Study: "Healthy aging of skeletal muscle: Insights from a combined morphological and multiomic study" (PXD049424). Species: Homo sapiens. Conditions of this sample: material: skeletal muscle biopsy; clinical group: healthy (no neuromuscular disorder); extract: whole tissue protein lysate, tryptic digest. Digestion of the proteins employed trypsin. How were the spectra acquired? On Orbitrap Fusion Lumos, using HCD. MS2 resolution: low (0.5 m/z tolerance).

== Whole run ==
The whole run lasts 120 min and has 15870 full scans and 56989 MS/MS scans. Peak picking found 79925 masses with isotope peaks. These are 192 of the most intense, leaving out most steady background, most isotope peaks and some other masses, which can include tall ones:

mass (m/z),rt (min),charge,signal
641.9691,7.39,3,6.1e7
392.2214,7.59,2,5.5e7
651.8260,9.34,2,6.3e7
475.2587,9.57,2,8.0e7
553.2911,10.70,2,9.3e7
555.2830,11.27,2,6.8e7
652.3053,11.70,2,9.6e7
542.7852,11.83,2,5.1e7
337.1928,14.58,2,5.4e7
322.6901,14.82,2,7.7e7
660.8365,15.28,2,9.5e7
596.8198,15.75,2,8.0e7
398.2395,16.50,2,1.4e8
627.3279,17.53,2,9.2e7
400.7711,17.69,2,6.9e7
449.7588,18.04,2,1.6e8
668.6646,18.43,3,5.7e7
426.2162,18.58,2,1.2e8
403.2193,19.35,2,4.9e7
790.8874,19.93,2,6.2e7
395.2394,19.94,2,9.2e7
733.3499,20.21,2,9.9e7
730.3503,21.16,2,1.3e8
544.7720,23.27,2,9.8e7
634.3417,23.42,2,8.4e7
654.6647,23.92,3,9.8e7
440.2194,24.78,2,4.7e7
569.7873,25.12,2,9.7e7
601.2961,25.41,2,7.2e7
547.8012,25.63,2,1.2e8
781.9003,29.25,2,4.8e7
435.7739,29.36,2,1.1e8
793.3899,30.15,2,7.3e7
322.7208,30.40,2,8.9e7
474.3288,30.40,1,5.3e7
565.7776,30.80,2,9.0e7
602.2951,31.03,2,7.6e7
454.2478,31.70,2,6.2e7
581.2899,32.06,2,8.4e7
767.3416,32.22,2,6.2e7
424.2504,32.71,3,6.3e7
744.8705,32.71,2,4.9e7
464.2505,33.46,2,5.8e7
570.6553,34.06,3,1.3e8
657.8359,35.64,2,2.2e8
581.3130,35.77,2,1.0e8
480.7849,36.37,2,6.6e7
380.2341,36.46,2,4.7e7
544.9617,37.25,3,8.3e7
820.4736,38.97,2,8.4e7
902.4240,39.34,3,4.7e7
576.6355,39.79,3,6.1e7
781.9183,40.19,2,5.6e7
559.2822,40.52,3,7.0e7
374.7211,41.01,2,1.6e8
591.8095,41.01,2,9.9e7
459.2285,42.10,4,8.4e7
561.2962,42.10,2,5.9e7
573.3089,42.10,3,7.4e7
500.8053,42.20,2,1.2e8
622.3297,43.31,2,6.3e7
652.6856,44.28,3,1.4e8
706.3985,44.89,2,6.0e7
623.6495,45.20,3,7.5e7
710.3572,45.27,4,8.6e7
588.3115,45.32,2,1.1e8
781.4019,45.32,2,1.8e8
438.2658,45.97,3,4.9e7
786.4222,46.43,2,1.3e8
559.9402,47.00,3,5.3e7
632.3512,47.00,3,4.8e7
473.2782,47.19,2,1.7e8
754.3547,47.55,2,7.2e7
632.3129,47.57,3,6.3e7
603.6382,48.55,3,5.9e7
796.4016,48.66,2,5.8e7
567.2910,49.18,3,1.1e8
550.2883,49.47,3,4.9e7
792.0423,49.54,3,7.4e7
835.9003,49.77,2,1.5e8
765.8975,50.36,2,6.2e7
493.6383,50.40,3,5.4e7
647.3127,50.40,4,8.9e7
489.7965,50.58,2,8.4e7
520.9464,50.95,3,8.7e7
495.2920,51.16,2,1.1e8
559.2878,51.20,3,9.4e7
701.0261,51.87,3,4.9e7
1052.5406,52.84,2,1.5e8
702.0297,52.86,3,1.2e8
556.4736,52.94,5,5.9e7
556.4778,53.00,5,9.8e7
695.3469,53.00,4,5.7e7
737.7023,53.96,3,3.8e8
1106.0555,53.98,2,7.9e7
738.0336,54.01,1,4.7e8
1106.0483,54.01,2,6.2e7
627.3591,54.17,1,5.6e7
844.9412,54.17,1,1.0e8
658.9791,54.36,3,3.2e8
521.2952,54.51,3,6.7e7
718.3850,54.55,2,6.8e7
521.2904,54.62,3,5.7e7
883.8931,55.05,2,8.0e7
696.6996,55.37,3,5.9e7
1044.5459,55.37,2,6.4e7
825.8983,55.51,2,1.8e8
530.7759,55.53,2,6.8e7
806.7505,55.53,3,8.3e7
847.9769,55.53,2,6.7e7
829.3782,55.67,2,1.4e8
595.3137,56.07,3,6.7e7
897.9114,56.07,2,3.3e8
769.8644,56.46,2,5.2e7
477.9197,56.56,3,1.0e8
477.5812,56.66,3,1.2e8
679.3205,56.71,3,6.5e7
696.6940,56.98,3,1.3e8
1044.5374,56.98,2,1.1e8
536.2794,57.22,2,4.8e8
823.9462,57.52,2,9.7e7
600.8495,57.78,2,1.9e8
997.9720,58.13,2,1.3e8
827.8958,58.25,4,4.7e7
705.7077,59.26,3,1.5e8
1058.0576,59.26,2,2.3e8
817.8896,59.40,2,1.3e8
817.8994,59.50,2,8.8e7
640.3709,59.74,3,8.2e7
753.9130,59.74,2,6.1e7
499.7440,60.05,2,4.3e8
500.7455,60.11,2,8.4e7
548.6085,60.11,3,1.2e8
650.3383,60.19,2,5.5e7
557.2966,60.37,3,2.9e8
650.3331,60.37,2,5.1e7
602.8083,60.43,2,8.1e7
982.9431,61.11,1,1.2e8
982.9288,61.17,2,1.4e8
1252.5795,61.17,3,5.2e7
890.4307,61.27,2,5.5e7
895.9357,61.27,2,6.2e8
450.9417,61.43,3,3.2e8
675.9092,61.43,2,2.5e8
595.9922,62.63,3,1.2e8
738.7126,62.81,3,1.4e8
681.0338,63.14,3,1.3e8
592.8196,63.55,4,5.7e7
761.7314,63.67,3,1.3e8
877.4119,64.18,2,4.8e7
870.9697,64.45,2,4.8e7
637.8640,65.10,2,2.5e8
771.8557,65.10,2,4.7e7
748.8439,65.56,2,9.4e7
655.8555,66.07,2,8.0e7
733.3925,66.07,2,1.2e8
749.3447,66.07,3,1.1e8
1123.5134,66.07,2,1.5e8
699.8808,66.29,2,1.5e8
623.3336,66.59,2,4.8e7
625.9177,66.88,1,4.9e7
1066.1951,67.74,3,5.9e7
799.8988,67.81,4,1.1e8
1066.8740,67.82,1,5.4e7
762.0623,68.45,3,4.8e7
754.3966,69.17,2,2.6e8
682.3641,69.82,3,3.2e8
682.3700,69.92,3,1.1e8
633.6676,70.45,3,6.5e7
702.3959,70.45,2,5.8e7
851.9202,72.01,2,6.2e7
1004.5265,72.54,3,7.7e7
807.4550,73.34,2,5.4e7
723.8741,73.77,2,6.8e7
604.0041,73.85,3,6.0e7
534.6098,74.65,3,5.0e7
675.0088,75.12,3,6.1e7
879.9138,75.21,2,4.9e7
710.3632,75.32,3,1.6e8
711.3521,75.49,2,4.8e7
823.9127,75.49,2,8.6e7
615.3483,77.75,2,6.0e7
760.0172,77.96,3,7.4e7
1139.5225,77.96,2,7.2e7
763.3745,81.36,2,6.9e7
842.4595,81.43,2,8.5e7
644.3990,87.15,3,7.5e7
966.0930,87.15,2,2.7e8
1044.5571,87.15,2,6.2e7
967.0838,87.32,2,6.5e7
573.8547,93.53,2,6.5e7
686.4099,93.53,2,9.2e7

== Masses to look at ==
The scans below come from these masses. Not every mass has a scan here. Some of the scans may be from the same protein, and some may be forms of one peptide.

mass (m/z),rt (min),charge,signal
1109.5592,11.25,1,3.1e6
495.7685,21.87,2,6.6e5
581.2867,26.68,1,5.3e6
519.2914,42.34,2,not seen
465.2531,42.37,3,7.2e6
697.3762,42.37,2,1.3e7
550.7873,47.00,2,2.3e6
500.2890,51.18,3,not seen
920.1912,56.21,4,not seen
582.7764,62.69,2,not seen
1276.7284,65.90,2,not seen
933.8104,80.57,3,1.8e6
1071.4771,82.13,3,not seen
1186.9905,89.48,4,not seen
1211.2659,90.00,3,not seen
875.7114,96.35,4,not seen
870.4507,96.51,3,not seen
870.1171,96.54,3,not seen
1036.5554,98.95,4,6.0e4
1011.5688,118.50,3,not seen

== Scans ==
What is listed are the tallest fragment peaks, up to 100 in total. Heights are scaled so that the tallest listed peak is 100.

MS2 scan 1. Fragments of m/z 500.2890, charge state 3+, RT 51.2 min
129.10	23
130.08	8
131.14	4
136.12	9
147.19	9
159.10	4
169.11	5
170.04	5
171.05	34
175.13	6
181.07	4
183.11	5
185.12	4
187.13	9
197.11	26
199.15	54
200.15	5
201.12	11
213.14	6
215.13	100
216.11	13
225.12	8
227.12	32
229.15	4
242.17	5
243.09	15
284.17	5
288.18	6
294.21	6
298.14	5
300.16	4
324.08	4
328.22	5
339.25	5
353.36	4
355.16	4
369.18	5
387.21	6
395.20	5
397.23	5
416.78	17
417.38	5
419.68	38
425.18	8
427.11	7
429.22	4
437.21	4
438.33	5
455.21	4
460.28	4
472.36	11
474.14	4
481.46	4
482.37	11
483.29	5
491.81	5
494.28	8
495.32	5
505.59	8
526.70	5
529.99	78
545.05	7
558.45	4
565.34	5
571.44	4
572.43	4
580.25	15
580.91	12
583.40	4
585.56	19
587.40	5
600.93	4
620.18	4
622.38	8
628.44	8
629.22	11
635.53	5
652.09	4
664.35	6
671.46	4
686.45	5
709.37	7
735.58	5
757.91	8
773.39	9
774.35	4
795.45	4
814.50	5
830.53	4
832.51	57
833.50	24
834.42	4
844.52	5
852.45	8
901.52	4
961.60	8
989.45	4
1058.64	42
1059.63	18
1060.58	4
Marked peaks: y1-H2O+ (129.10), y1+ (147.19), a2+ (215.13), b2-H2O+ (225.12), b2+ (243.09), y2+ (294.21), y3+ (395.20), y7++ (416.78), y11+++ (419.68), y8-H2O++ (472.36), y4+ (494.28), y9++ (529.99), y10++ (580.25), y5+ (622.38), y11++ (629.22), y6+ (735.58), y7+ (832.51), y7+ isotope (833.50), y8+ (961.60), y9+ (1058.64), y9+ isotope (1059.63)
What it could be:
1. EIPTPEPLKVTFK (99%)
Protein: Caveolae-associated protein 4 (CAVIN4, Q5BKX8)

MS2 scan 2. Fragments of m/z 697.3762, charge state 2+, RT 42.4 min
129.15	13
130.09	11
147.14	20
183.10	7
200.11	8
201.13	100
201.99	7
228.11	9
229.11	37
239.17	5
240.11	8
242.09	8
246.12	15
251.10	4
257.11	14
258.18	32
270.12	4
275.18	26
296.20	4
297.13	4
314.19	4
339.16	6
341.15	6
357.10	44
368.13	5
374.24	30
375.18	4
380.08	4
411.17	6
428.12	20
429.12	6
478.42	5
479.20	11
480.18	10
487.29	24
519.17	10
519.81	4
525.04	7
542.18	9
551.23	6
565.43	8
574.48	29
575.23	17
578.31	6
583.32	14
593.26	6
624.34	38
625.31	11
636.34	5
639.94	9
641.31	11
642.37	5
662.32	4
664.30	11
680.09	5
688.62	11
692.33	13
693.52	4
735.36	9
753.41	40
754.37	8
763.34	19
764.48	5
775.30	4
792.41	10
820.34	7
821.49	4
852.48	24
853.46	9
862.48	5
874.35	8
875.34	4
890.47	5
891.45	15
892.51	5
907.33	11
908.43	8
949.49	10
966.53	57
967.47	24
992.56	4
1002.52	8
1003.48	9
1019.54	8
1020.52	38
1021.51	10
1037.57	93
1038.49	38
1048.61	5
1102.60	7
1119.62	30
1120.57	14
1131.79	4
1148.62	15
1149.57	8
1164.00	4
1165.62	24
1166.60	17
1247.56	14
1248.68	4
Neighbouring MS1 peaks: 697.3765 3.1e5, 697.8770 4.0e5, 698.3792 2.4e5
Marked peaks: y1+ (147.14), a2+ (201.13), b2+ (229.11), y2-H2O+ (257.11), y2-NH3+ (258.18), y2+ (275.18), b3-H2O+ (339.16), b3+ (357.10), y3+ (374.24), y3+ isotope (375.18), b4-NH3+ (411.17), b4+ (428.12), b4+ isotope (429.12), y4+ (487.29), b5+ (542.18), y10-H2O++ (574.48), y10++ (583.32), y5+ (624.34), y5+ isotope (625.31), y11++ (639.94), b6+ (641.31), b6+ isotope (642.37), prec-H2O++ (688.62), y6-H2O+ (735.36), y6+ (753.41), y6+ isotope (754.37), y7+ (852.48), y7+ isotope (853.46), b8-NH3+ (890.47), b8+ (907.33), b8+ isotope (908.43), y8-NH3+ (949.49), y8+ (966.53), y8+ isotope (967.47), b9-H2O+ (1002.52), b9-NH3+ (1003.48), y9-H2O+ (1019.54), b9+ (1020.52), b9+ isotope (1021.51), y9+ (1037.57), y9+ isotope (1038.49), b10-NH3+ (1102.60), b10+ (1119.62), b10+ isotope (1120.57), y10-NH3+ (1148.62), y10-NH3+ isotope (1149.57), y10+ (1165.62), y10+ isotope (1166.60), b11+ (1247.56), b11+ isotope (1248.68)
What it could be:
1. DLQANVEHLVQK (99%)
Protein: ATP-dependent 6-phosphofructokinase, muscle type (PFKM, P08237)

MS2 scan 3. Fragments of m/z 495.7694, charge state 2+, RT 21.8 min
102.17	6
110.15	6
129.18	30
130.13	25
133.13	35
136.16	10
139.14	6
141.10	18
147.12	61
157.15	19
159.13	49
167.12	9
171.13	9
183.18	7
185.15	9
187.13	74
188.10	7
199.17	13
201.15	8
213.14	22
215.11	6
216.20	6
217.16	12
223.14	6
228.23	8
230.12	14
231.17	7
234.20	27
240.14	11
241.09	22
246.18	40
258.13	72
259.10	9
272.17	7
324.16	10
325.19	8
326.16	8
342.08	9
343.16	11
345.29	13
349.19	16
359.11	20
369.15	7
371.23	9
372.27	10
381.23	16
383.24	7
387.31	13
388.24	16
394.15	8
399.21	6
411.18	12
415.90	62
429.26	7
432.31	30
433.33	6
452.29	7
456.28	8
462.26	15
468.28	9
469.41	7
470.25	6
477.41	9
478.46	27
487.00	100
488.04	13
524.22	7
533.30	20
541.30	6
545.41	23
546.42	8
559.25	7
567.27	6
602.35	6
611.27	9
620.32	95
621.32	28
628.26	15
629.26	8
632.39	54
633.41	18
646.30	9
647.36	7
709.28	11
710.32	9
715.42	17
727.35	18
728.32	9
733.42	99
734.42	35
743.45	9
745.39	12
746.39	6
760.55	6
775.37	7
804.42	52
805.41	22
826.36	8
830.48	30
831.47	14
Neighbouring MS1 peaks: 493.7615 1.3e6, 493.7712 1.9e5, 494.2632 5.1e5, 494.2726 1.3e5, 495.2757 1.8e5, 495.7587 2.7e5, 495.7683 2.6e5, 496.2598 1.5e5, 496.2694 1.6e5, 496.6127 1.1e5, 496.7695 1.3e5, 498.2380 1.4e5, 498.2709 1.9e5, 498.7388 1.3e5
Marked peaks: y1-H2O+ (129.18), a1+ (133.13), y1+ (147.12), y2-H2O+ (228.23), a2+ (230.12), b2-H2O+ (240.14), y2+ (246.18), b2+ (258.13), y3+ (345.29), b3+ (359.11), y8++ (415.90), y4+ (432.31), y4+ isotope (433.33), prec-H2O++ (487.00), b5-H2O+ (541.30), y5+ (545.41), y5+ isotope (546.42), b5+ (559.25), b6-H2O+ (628.26), b6-H2O+ isotope (629.26), y6+ (632.39), y6+ isotope (633.41), b6+ (646.30), y7-H2O+ (715.42), b7-H2O+ (727.35), b7-H2O+ isotope (728.32), y7+ (733.42), y7+ isotope (734.42), b7+ (745.39), b7+ isotope (746.39), y8+ (830.48), y8+ isotope (831.47)
What it could be:
1. C(+57.02)PTSLSVVK (99%)
Protein: Caveolae-associated protein 4 (CAVIN4, Q5BKX8)

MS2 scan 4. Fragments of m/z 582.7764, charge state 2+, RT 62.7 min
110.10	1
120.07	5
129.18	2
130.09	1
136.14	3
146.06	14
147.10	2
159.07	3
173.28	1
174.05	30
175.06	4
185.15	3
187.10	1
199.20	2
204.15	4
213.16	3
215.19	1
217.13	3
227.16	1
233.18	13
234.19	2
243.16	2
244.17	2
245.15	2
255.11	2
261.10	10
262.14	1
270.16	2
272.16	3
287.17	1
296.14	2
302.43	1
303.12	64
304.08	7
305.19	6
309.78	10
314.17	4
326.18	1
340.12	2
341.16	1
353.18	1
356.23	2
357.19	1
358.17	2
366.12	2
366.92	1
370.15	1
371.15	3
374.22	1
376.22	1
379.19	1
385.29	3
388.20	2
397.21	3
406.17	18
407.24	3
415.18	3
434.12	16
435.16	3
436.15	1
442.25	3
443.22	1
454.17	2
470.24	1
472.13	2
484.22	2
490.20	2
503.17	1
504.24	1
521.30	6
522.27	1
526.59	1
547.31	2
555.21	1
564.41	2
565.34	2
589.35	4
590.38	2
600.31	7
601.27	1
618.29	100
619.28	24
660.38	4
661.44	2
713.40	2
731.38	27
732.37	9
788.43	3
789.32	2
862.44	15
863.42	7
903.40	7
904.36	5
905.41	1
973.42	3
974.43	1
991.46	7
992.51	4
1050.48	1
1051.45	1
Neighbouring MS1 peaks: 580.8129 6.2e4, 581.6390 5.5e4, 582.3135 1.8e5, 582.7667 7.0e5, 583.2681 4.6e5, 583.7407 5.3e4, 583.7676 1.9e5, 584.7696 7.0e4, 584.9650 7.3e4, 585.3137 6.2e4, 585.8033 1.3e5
Marked peaks: a5+ (406.17), y5-H2O+ (415.18), b5+ (434.12), b5+ isotope (435.16), y6-H2O+ (472.13), y6+ (490.20), b7-H2O+ (600.31), b7-H2O+ isotope (601.27), b7+ (618.29), b7+ isotope (619.28), y8+ (660.38), y8+ isotope (661.44), y9-H2O+ (713.40), y9+ (731.38), b9+ (732.37), b12+ (903.40)
What it could be:
1. AGSAM(+15.99)AIGGGGGSR (98%)
Protein: Forkhead box protein O3B (FOXO3B, A0A2Z4LIS9)

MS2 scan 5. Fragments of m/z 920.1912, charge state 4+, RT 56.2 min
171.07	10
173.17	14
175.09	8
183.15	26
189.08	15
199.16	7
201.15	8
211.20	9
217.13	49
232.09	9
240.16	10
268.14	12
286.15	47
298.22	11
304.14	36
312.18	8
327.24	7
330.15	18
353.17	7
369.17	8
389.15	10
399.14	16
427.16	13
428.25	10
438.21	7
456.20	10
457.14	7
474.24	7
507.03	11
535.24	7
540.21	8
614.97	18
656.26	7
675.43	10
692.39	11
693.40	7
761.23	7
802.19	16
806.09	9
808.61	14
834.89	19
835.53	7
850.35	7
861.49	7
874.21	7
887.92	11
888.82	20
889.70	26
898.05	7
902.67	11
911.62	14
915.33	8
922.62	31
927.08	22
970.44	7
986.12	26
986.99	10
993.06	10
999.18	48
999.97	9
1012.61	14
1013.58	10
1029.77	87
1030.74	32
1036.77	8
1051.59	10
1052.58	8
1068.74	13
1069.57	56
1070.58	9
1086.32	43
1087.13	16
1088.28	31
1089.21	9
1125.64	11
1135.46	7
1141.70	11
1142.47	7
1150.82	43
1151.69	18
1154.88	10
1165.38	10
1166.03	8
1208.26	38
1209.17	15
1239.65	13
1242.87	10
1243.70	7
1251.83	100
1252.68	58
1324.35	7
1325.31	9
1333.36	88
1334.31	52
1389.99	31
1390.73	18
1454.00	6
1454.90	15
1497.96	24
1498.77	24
Marked peaks: y1+ (175.09), a2+ (189.08), b2-H2O+ (199.16), b2+ (217.13), y2+ (232.09), b3-H2O+ or b6++ (286.15), y5++ (298.22), b3+ (304.14), b4-H2O+ (399.14), b5-H2O+ (456.20), b5+ (474.24), y16+++ (614.97), y12++ or y6-NH3+ (675.43), y6+ (692.39), y14++ (808.61), y22+++ (834.89), y24+++ (927.08), y17++ (986.12), y26+++ (999.18), y18++ (1029.77), y27+++ (1036.77), y9+ (1051.59), y9+ isotope (1052.58), y19++ (1086.32), y29+++ (1088.28), y20++ (1150.82), y31+++ (1154.88), b21++ (1165.38), y21++ (1208.26), y22++ (1251.83), y23-H2O++ (1324.35), y23++ (1333.36), y24++ (1389.99), y25++ (1454.00), y26++ (1497.96)
What it could be:
1. SESLGPISELYSDELSEPEHEAARPVYPPHEGR (99%)
Protein: Caveolae-associated protein 4 (CAVIN4, Q5BKX8)

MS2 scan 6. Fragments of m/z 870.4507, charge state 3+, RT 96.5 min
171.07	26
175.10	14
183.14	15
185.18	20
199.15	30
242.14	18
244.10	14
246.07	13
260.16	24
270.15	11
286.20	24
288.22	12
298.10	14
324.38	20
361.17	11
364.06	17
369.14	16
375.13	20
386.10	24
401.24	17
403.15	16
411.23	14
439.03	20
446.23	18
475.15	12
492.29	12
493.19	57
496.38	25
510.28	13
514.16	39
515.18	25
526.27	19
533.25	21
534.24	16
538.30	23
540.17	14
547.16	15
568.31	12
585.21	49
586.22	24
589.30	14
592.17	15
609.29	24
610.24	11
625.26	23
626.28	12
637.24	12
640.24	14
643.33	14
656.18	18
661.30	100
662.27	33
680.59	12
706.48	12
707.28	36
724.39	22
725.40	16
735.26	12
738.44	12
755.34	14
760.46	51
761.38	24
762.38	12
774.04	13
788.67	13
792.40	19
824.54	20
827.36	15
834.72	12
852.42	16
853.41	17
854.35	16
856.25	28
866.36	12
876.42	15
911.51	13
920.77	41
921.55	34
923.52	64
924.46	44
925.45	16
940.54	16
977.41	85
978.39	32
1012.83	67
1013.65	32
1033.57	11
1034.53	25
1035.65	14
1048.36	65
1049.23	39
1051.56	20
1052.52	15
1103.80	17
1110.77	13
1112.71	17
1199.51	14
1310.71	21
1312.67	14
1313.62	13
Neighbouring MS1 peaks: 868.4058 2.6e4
Marked peaks: b2+ (199.15), y2+ (260.16), b3+ (286.20), y3+ (375.13), y4+ (446.23), b5+ (496.38), y5+ (533.25), y7-H2O+ (643.33), y7+ (661.30), y7+ isotope (662.27), b7+ (724.39), y8+ (760.46), y8+ isotope (761.38), y9+ (923.52), y9+ isotope (924.46), y10-H2O+ or b10-NH3+ (1033.57), y10-NH3+ (1034.53), y10-NH3+ isotope (1035.65), y10+ (1051.56), y10+ isotope (1052.52), y12+ (1312.67), y12+ isotope (1313.62)
What it could be:
1. VVSPIIDVINMDNFQYVGASADLK with an M+1 precursor (85%)
Protein: Polypeptide N-acetylgalactosaminyltransferase 2 (GALNT2, Q10471)

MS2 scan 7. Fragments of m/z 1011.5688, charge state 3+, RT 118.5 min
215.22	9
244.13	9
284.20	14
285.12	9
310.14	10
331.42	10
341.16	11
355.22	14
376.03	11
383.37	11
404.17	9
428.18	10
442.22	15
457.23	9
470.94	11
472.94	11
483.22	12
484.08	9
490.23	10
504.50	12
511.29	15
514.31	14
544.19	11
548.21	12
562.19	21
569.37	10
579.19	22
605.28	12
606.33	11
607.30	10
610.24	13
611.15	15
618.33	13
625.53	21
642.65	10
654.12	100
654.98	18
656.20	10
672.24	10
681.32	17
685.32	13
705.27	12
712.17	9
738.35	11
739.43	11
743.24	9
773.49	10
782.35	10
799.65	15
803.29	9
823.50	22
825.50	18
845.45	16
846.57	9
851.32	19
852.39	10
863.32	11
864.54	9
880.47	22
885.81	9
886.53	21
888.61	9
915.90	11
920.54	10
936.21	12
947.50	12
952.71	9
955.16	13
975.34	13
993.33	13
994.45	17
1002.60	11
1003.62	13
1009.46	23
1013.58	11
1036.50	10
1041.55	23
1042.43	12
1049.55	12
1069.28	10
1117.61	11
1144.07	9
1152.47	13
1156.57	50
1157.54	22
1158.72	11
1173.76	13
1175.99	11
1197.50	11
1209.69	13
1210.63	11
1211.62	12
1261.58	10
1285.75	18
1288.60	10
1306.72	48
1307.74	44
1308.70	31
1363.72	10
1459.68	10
Marked peaks: no assignments
What it could be: no confident match

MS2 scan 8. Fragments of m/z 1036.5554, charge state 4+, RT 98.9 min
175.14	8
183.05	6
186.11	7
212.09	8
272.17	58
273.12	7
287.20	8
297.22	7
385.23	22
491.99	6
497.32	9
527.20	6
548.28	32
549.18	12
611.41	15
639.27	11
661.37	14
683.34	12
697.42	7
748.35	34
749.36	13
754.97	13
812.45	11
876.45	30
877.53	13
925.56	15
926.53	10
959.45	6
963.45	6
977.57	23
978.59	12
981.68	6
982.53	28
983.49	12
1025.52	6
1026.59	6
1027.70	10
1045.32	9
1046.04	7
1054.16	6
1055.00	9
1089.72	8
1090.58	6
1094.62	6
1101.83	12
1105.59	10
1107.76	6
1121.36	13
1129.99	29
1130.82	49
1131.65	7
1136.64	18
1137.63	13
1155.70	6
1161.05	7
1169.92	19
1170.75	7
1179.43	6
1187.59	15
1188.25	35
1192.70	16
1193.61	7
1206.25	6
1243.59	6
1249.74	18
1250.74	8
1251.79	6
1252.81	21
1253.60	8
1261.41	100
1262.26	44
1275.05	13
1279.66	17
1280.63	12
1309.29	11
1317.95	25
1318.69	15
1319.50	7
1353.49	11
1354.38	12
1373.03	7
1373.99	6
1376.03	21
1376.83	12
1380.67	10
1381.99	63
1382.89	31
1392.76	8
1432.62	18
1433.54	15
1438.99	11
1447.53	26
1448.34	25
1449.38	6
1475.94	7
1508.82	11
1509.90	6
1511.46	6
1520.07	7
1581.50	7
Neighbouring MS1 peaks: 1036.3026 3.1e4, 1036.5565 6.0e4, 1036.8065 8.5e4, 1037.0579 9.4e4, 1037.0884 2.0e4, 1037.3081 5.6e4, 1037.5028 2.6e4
Marked peaks: y1+ (175.14), y2+ (272.17), b3+ (287.20), y3+ (385.23), b10++ (491.99), b5+ (497.32), y4+ (548.28), y4+ isotope (549.18), y5+ (661.37), b7+ (683.34), y6+ (748.35), y6+ isotope (749.36), b8+ (812.45), y7+ (876.45), y7+ isotope (877.53), b9+ (925.56), b9+ isotope (926.53), y8+ (977.57), y8+ isotope (978.59), b10+ (982.53), b10+ isotope (983.49), b21++ (1027.70), y18++ (1045.32), y19++ (1101.83), y9+ (1105.59), y20++ (1129.99), b12+ (1136.64), b12+ isotope (1137.63), b23++ (1169.92), y21++ (1187.59), y10+ (1192.70), y10+ isotope (1193.61), b13+ (1249.74), b13+ isotope (1250.74), y22++ (1261.41), b25++ (1275.05), y11+ (1279.66), y11+ isotope (1280.63), b26++ (1318.69), y24++ (1353.49), b27++ (1376.03), b14+ (1380.67), y25++ (1381.99), y12+ (1392.76), b28++ (1432.62), y26++ (1447.53), b29++ (1475.94), b16+ (1508.82), b16+ isotope (1509.90)
What it could be:
1. TGKPLSVELGPGIMGAIFDGIQRPLSDISSQTQSIYIPR with an M+1 precursor (75%)
2. TGKPLSVELGPGIMGAIFDGIQ(+0.98)RPLSDISSQTQSIYIPR (10%)
Protein: V-type proton ATPase catalytic subunit A (ATP6V1A, P38606)

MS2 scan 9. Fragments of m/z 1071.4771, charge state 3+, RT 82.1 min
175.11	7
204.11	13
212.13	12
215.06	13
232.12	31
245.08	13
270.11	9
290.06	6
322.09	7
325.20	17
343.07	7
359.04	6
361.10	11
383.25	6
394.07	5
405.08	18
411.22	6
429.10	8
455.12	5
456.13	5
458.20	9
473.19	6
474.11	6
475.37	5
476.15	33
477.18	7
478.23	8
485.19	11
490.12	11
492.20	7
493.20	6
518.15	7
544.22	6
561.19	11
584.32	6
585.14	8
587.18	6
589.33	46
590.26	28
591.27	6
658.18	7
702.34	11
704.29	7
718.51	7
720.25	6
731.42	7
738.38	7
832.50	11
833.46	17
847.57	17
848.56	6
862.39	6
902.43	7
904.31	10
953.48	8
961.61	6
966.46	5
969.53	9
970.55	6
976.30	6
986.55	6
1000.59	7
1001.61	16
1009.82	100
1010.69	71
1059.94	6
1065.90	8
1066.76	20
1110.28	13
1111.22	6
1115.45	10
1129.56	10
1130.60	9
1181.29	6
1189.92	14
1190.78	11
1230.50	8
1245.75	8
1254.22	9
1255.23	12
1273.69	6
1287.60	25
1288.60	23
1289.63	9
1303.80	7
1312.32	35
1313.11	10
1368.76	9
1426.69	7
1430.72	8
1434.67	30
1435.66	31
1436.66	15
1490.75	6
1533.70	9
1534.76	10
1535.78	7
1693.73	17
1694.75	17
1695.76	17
Marked peaks: no assignments
What it could be: unidentified

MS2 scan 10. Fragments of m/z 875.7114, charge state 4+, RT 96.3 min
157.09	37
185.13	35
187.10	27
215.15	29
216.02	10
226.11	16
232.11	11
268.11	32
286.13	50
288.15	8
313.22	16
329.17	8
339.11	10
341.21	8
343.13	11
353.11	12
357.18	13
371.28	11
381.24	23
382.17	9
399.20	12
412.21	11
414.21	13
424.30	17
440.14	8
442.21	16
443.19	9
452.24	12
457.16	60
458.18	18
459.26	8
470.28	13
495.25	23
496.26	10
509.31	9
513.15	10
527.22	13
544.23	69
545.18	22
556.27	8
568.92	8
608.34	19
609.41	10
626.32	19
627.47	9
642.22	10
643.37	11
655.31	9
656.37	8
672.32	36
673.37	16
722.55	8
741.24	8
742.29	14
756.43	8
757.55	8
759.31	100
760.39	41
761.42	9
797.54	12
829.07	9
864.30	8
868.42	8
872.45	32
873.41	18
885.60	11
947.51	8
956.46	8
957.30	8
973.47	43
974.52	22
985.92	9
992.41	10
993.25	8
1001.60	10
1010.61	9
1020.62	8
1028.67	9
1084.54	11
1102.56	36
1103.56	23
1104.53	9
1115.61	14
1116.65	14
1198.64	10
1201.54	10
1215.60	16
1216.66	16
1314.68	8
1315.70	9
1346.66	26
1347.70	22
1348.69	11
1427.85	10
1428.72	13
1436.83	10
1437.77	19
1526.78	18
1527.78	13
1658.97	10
Marked peaks: a2+ or y1-H2O+ (157.09), b2+ (185.13), y2+ (232.11), b3-H2O+ (268.11), b3+ (286.13), y3-NH3+ (343.13), b4-H2O+ (381.24), b4-H2O+ isotope (382.17), b4+ (399.20), y4-NH3+ (440.14), b5-H2O+ (452.24), y4+ (457.16), y4+ isotope (458.18), b5+ (470.28), b6-H2O+ (509.31), b6+ or y5-NH3+ (527.22), y5+ (544.23), y5+ isotope (545.18), b7-H2O+ or y11++ (608.34), b7+ (626.32), b7+ isotope (627.47), y6-NH3+ (655.31), y6+ (672.32), y6+ isotope (673.37), y7-H2O+ (741.24), y7-NH3+ (742.29), y7+ (759.31), y7+ isotope (760.39), y8+ (872.45), y8+ isotope (873.41), y9-NH3+ (956.46), y9+ (973.47), y9+ isotope (974.52), b11-NH3+ (1020.62), y10-H2O+ (1084.54), y10+ (1102.56), y10+ isotope (1103.56), y11+ (1215.60), b25++ (1314.68), y12+ (1346.66), y12+ isotope (1347.70), y13-NH3+ or y26-H2O++ (1428.72), y26++ (1437.77)
What it could be:
1. AITIAGVPQSVTECVKQICLVMLETLSQSPQGR (99%)
Protein: Poly(rC)-binding protein 1 (PCBP1, Q15365)

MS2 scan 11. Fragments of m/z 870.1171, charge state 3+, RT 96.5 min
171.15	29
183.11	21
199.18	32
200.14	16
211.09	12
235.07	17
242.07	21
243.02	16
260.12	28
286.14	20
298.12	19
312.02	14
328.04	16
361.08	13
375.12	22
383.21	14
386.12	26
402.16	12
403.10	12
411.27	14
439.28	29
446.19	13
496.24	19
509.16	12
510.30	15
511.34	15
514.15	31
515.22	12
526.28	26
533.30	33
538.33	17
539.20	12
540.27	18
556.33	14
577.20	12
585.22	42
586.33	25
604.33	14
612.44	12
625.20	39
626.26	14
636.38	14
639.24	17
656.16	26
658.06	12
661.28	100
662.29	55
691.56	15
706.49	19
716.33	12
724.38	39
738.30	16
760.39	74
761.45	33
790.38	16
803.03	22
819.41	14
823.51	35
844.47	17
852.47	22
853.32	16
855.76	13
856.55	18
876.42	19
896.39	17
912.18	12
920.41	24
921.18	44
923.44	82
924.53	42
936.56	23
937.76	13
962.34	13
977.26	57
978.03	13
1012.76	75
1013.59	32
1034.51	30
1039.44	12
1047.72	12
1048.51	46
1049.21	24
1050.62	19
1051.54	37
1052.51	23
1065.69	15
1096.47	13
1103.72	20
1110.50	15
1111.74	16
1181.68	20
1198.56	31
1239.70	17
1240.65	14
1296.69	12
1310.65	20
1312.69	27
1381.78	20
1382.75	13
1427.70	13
Marked peaks: a2+ (171.15), b2+ (199.18), y2+ (260.12), b3+ (286.14), y3+ (375.12), b4+ (383.21), y4+ (446.19), b5+ (496.24), y5+ (533.30), y6+ (604.33), y7+ (661.28), y7+ isotope (662.29), b7+ (724.38), y8+ (760.39), y8+ isotope (761.45), b8+ (823.51), y9+ (923.44), y9+ isotope (924.53), b9+ (936.56), b9+ isotope (937.76), y10-NH3+ (1034.51), b10+ (1050.62), y10+ (1051.54), y10+ isotope (1052.51), b11+ (1181.68), y11+ (1198.56), b12+ (1296.69), y12+ (1312.69), y13+ (1427.70)
What it could be:
1. VVSPIIDVINMDNFQYVGASADLK (99%)
Protein: Polypeptide N-acetylgalactosaminyltransferase 2 (GALNT2, Q10471)

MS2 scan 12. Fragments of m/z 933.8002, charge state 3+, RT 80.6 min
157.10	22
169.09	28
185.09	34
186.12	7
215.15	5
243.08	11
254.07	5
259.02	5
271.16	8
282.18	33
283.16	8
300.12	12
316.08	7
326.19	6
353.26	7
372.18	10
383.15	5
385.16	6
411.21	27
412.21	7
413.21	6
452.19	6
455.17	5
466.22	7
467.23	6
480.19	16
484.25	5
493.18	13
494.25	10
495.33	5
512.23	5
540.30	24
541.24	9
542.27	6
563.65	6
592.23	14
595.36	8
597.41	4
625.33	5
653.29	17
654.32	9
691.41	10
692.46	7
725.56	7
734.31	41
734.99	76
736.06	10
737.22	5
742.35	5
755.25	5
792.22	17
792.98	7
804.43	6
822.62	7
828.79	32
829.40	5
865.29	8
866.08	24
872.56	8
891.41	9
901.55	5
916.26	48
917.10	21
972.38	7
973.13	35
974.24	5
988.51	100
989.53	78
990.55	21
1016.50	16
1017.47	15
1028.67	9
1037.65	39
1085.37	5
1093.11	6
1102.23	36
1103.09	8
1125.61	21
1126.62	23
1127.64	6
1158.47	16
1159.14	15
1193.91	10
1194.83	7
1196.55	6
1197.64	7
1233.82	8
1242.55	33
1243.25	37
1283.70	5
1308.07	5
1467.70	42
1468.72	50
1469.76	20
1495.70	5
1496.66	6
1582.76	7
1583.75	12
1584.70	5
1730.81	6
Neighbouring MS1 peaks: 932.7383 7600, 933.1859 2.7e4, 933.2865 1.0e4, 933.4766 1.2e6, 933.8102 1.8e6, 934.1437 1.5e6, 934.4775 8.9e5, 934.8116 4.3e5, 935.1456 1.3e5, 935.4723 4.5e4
Marked peaks: no assignments
What it could be: unknown

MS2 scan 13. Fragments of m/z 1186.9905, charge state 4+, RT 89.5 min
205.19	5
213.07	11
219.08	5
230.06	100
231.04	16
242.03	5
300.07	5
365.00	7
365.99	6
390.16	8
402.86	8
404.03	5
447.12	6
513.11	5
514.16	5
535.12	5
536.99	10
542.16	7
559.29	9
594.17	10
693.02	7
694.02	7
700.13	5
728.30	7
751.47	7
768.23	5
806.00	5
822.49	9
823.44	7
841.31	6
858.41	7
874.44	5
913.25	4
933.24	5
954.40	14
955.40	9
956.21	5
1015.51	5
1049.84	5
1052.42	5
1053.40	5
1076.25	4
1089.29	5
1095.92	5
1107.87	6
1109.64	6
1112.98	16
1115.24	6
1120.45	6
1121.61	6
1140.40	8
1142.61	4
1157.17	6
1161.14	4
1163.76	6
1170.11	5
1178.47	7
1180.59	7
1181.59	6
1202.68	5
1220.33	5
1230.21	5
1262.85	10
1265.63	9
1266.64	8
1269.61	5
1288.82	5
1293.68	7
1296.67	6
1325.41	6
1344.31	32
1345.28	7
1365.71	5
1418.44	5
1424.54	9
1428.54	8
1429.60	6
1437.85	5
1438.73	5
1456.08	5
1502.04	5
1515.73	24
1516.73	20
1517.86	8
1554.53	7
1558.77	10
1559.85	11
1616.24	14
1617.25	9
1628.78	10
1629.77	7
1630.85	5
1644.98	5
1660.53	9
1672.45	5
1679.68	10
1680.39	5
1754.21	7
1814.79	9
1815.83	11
Marked peaks: y2-NH3+ (213.07), y2+ (230.06), y3+ (390.16), y4+ (447.12), y5+ (594.17), b6+ (768.23), b7+ (954.40), b7+ isotope (955.40), b17++ (1107.87), b9+ (1180.59), b9+ isotope (1181.59), y22++ (1265.63), b11+ (1424.54), y14+ (1515.73), y14+ isotope (1516.73), b24++ (1558.77), y15+ (1628.78), y15+ isotope (1629.77), y28++ (1660.53)
What it could be:
1. DTWVEHWPEEDEC(+57.02)QDEENQKQC(+57.02)QDLGAFTESMVVFGC(+57.02)PN with an M+1 precursor (80%)
Protein: Complement C3 (C3, P01024), if the peptide is right

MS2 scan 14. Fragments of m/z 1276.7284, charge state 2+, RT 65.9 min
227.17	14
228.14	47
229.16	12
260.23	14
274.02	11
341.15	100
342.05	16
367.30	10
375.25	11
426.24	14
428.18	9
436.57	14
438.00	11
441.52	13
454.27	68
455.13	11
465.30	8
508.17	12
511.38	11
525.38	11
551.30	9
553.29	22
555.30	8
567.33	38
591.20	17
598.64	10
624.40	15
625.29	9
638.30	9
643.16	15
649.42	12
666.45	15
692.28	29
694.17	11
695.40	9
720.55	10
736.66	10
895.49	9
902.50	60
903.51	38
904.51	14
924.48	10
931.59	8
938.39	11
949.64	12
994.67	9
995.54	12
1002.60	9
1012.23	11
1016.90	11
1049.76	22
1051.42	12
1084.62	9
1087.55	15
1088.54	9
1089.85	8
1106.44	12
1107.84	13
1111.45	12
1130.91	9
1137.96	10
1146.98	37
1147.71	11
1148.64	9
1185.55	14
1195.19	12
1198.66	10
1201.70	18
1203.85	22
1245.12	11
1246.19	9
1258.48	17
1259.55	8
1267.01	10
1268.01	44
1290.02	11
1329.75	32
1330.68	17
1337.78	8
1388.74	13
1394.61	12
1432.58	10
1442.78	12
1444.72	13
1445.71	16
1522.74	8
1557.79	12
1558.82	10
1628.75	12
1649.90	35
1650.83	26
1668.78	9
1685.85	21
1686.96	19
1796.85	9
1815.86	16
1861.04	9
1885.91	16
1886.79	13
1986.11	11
Marked peaks: b2+ (228.14), y2+ (260.23), b3+ (341.15), y3+ (375.25), a4+ (426.24), b4+ (454.27), b4+ isotope (455.13), b5+ (567.33), y5+ (591.20), b6-NH3+ (649.42), b6+ (666.45), y6+ (692.28), a9+ (895.49), y8+ (902.50), y8+ isotope (903.51), b10+ (994.67), y10+ (1087.55), y10+ isotope (1088.54), b22++ (1146.98), y11-NH3+ (1185.55), prec-H2O++ (1268.01), y12+ (1330.68), y13+ (1445.71), b15+ (1522.74), y14+ (1558.82), y17+ (1815.86), b18+ (1861.04), y19+ (1986.11)
What it could be:
1. LNIIIVAEGAIDKN(+0.98)GKPITSEDIK (55%)
2. LNIIIVAEGAIDKNGKPITSEDIK with an M+1 precursor (30%)
The 1 Da shift has two readings: isotope or deamidation.
Protein: ATP-dependent 6-phosphofructokinase, muscle type (PFKM, P08237)

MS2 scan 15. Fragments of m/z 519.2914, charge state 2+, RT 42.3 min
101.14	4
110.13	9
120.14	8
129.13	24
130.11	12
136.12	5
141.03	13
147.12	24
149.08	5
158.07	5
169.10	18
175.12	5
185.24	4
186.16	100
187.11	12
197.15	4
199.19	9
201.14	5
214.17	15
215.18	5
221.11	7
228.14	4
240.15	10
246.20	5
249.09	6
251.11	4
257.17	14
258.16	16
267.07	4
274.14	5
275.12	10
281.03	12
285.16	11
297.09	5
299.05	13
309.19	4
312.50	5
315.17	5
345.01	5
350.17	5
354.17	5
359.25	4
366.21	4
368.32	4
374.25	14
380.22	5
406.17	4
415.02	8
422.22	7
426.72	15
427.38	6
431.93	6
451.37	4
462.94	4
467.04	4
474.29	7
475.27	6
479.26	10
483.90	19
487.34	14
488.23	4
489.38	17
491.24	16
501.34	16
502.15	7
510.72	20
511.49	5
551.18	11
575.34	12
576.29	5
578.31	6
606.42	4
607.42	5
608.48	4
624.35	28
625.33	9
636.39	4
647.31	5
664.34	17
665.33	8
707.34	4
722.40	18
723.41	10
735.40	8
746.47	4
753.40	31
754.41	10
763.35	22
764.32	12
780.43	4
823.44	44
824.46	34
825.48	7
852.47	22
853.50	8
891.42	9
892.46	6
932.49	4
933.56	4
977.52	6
Relative to scan 2, this peptide measures about 356.17 Da lighter. Shared peaks include that scan's y1+, y2+, y3+, y4+, y5+, y6+ and y7+. Shifted by that mass: scan 2's b5+ to 186.16 (b2+ here), b6+ to 285.16 (b3+ here), b8+ to 551.18 (b5+ here), b9+ to 664.34 (b6+ here), b10+ to 763.35 (b7+ here).
Marked peaks: immonium H (110.13), y1-H2O+ (129.13), y1+ (147.12), a2+ (158.07), b2-NH3+ (169.10), b2+ (186.16), a3+ or y2-H2O+ (257.17), y2-NH3+ (258.16), b3-H2O+ (267.07), y2+ (275.12), b3+ (285.16), y3+ (374.25), y7++ (426.72), y8++ (483.90), y4+ (487.34), y4+ isotope (488.23), b5+ (551.18), y5-H2O+ (606.42), y5-NH3+ (607.42), y5+ (624.35), y5+ isotope (625.33), a6+ (636.39), b6-NH3+ (647.31), b6+ (664.34), b6+ isotope (665.33), y6-H2O+ or a7+ (735.40), b7-NH3+ (746.47), y6+ (753.40), y6+ isotope (754.41), b7+ (763.35), b7+ isotope (764.32), y7+ (852.47), y7+ isotope (853.50), b8+ (891.42), b8+ isotope (892.46)
What it could be:
1. ANVEHLVQK (99%)
Protein: ATP-dependent 6-phosphofructokinase, muscle type (PFKM, P08237)

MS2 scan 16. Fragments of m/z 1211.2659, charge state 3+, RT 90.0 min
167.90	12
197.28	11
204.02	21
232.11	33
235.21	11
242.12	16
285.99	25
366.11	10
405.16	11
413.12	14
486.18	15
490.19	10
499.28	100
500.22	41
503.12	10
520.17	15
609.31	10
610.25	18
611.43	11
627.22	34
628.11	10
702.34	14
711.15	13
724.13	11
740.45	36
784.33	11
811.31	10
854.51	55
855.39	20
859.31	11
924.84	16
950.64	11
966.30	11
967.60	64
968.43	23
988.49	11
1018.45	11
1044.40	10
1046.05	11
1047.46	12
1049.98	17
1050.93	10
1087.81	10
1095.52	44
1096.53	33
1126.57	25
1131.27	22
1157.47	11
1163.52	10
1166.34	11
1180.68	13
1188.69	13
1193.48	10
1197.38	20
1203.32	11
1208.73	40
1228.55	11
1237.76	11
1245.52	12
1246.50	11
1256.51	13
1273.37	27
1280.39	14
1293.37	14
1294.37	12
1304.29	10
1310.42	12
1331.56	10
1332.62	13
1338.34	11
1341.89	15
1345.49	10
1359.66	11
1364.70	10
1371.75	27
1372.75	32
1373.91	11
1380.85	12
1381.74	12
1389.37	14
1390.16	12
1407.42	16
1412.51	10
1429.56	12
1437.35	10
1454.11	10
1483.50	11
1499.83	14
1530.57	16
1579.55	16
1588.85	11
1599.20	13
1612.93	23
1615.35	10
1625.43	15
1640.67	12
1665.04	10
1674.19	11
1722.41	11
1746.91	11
Marked peaks: y2+ (232.11), b4-NH3+ (366.11), y5+ (499.28), y5+ isotope (500.22), y6-H2O+ (609.31), y6+ (627.22), y6+ isotope (628.11), y7+ (740.45), y8+ (854.51), y8+ isotope (855.39), y9+ (967.60), y9+ isotope (968.43), y10+ (1095.52), y10+ isotope (1096.53), y19++ (1131.27), y11+ (1208.73), a12+ (1245.52), b12-NH3+ (1256.51), y12+ (1371.75), b24++ (1389.37), b25-H2O++ or y24-H2O++ (1437.35), y13+ (1499.83), b28++ (1615.35)
What it could be:
1. NGNPNGEGLPHWPLFDQEEQYLQLNLQPAVGR with an M+1 precursor (85%)
Protein: Cocaine esterase (CES2, O00748)

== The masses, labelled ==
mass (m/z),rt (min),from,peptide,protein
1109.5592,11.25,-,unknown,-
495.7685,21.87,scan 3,C(+57.02)PTSLSVVK,CAVIN4
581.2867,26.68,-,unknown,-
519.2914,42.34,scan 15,ANVEHLVQK,PFKM
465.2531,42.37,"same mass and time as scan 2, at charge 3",DLQANVEHLVQK,PFKM
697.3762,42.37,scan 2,DLQANVEHLVQK,PFKM
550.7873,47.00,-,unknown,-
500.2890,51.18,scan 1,EIPTPEPLKVTFK,CAVIN4
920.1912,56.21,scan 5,SESLGPISELYSDELSEPEHEAARPVYPPHEGR,CAVIN4
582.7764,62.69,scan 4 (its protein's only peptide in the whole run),AGSAM(+15.99)AIGGGGGSR,FOXO3B (rests on one peptide)
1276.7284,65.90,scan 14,LNIIIVAEGAIDKN(+0.98)GKPITSEDIK (uncertain),PFKM
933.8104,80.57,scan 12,unknown,-
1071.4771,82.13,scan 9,unknown,-
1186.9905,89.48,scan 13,DTWVEHWPEEDEC(+57.02)QDEENQKQC(+57.02)QDLGAFTESMVVFGC(+57.02)PN with an M+1 precursor (uncertain),"C3, if the peptide is right"
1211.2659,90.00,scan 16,NGNPNGEGLPHWPLFDQEEQYLQLNLQPAVGR with an M+1 precursor,CES2
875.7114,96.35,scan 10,AITIAGVPQSVTECVKQICLVMLETLSQSPQGR,PCBP1
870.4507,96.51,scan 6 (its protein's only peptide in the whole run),VVSPIIDVINMDNFQYVGASADLK with an M+1 precursor,GALNT2 (rests on one peptide)
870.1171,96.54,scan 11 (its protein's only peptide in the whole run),VVSPIIDVINMDNFQYVGASADLK,GALNT2 (rests on one peptide)
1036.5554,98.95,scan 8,TGKPLSVELGPGIMGAIFDGIQRPLSDISSQTQSIYIPR with an M+1 precursor (modification uncertain),ATP6V1A
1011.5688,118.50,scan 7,unknown,-

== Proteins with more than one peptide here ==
- Scans 1, 3 and 5: 3 peptides of Caveolae-associated protein 4 (CAVIN4, Q5BKX8). These scans cover residues 141-149 and 300-345 of its 364 residues.
- Scans 2, 14 and 15: 3 peptides of ATP-dependent 6-phosphofructokinase, muscle type (PFKM, P08237). These scans cover residues 257-280 and 604-615 of its 780 residues.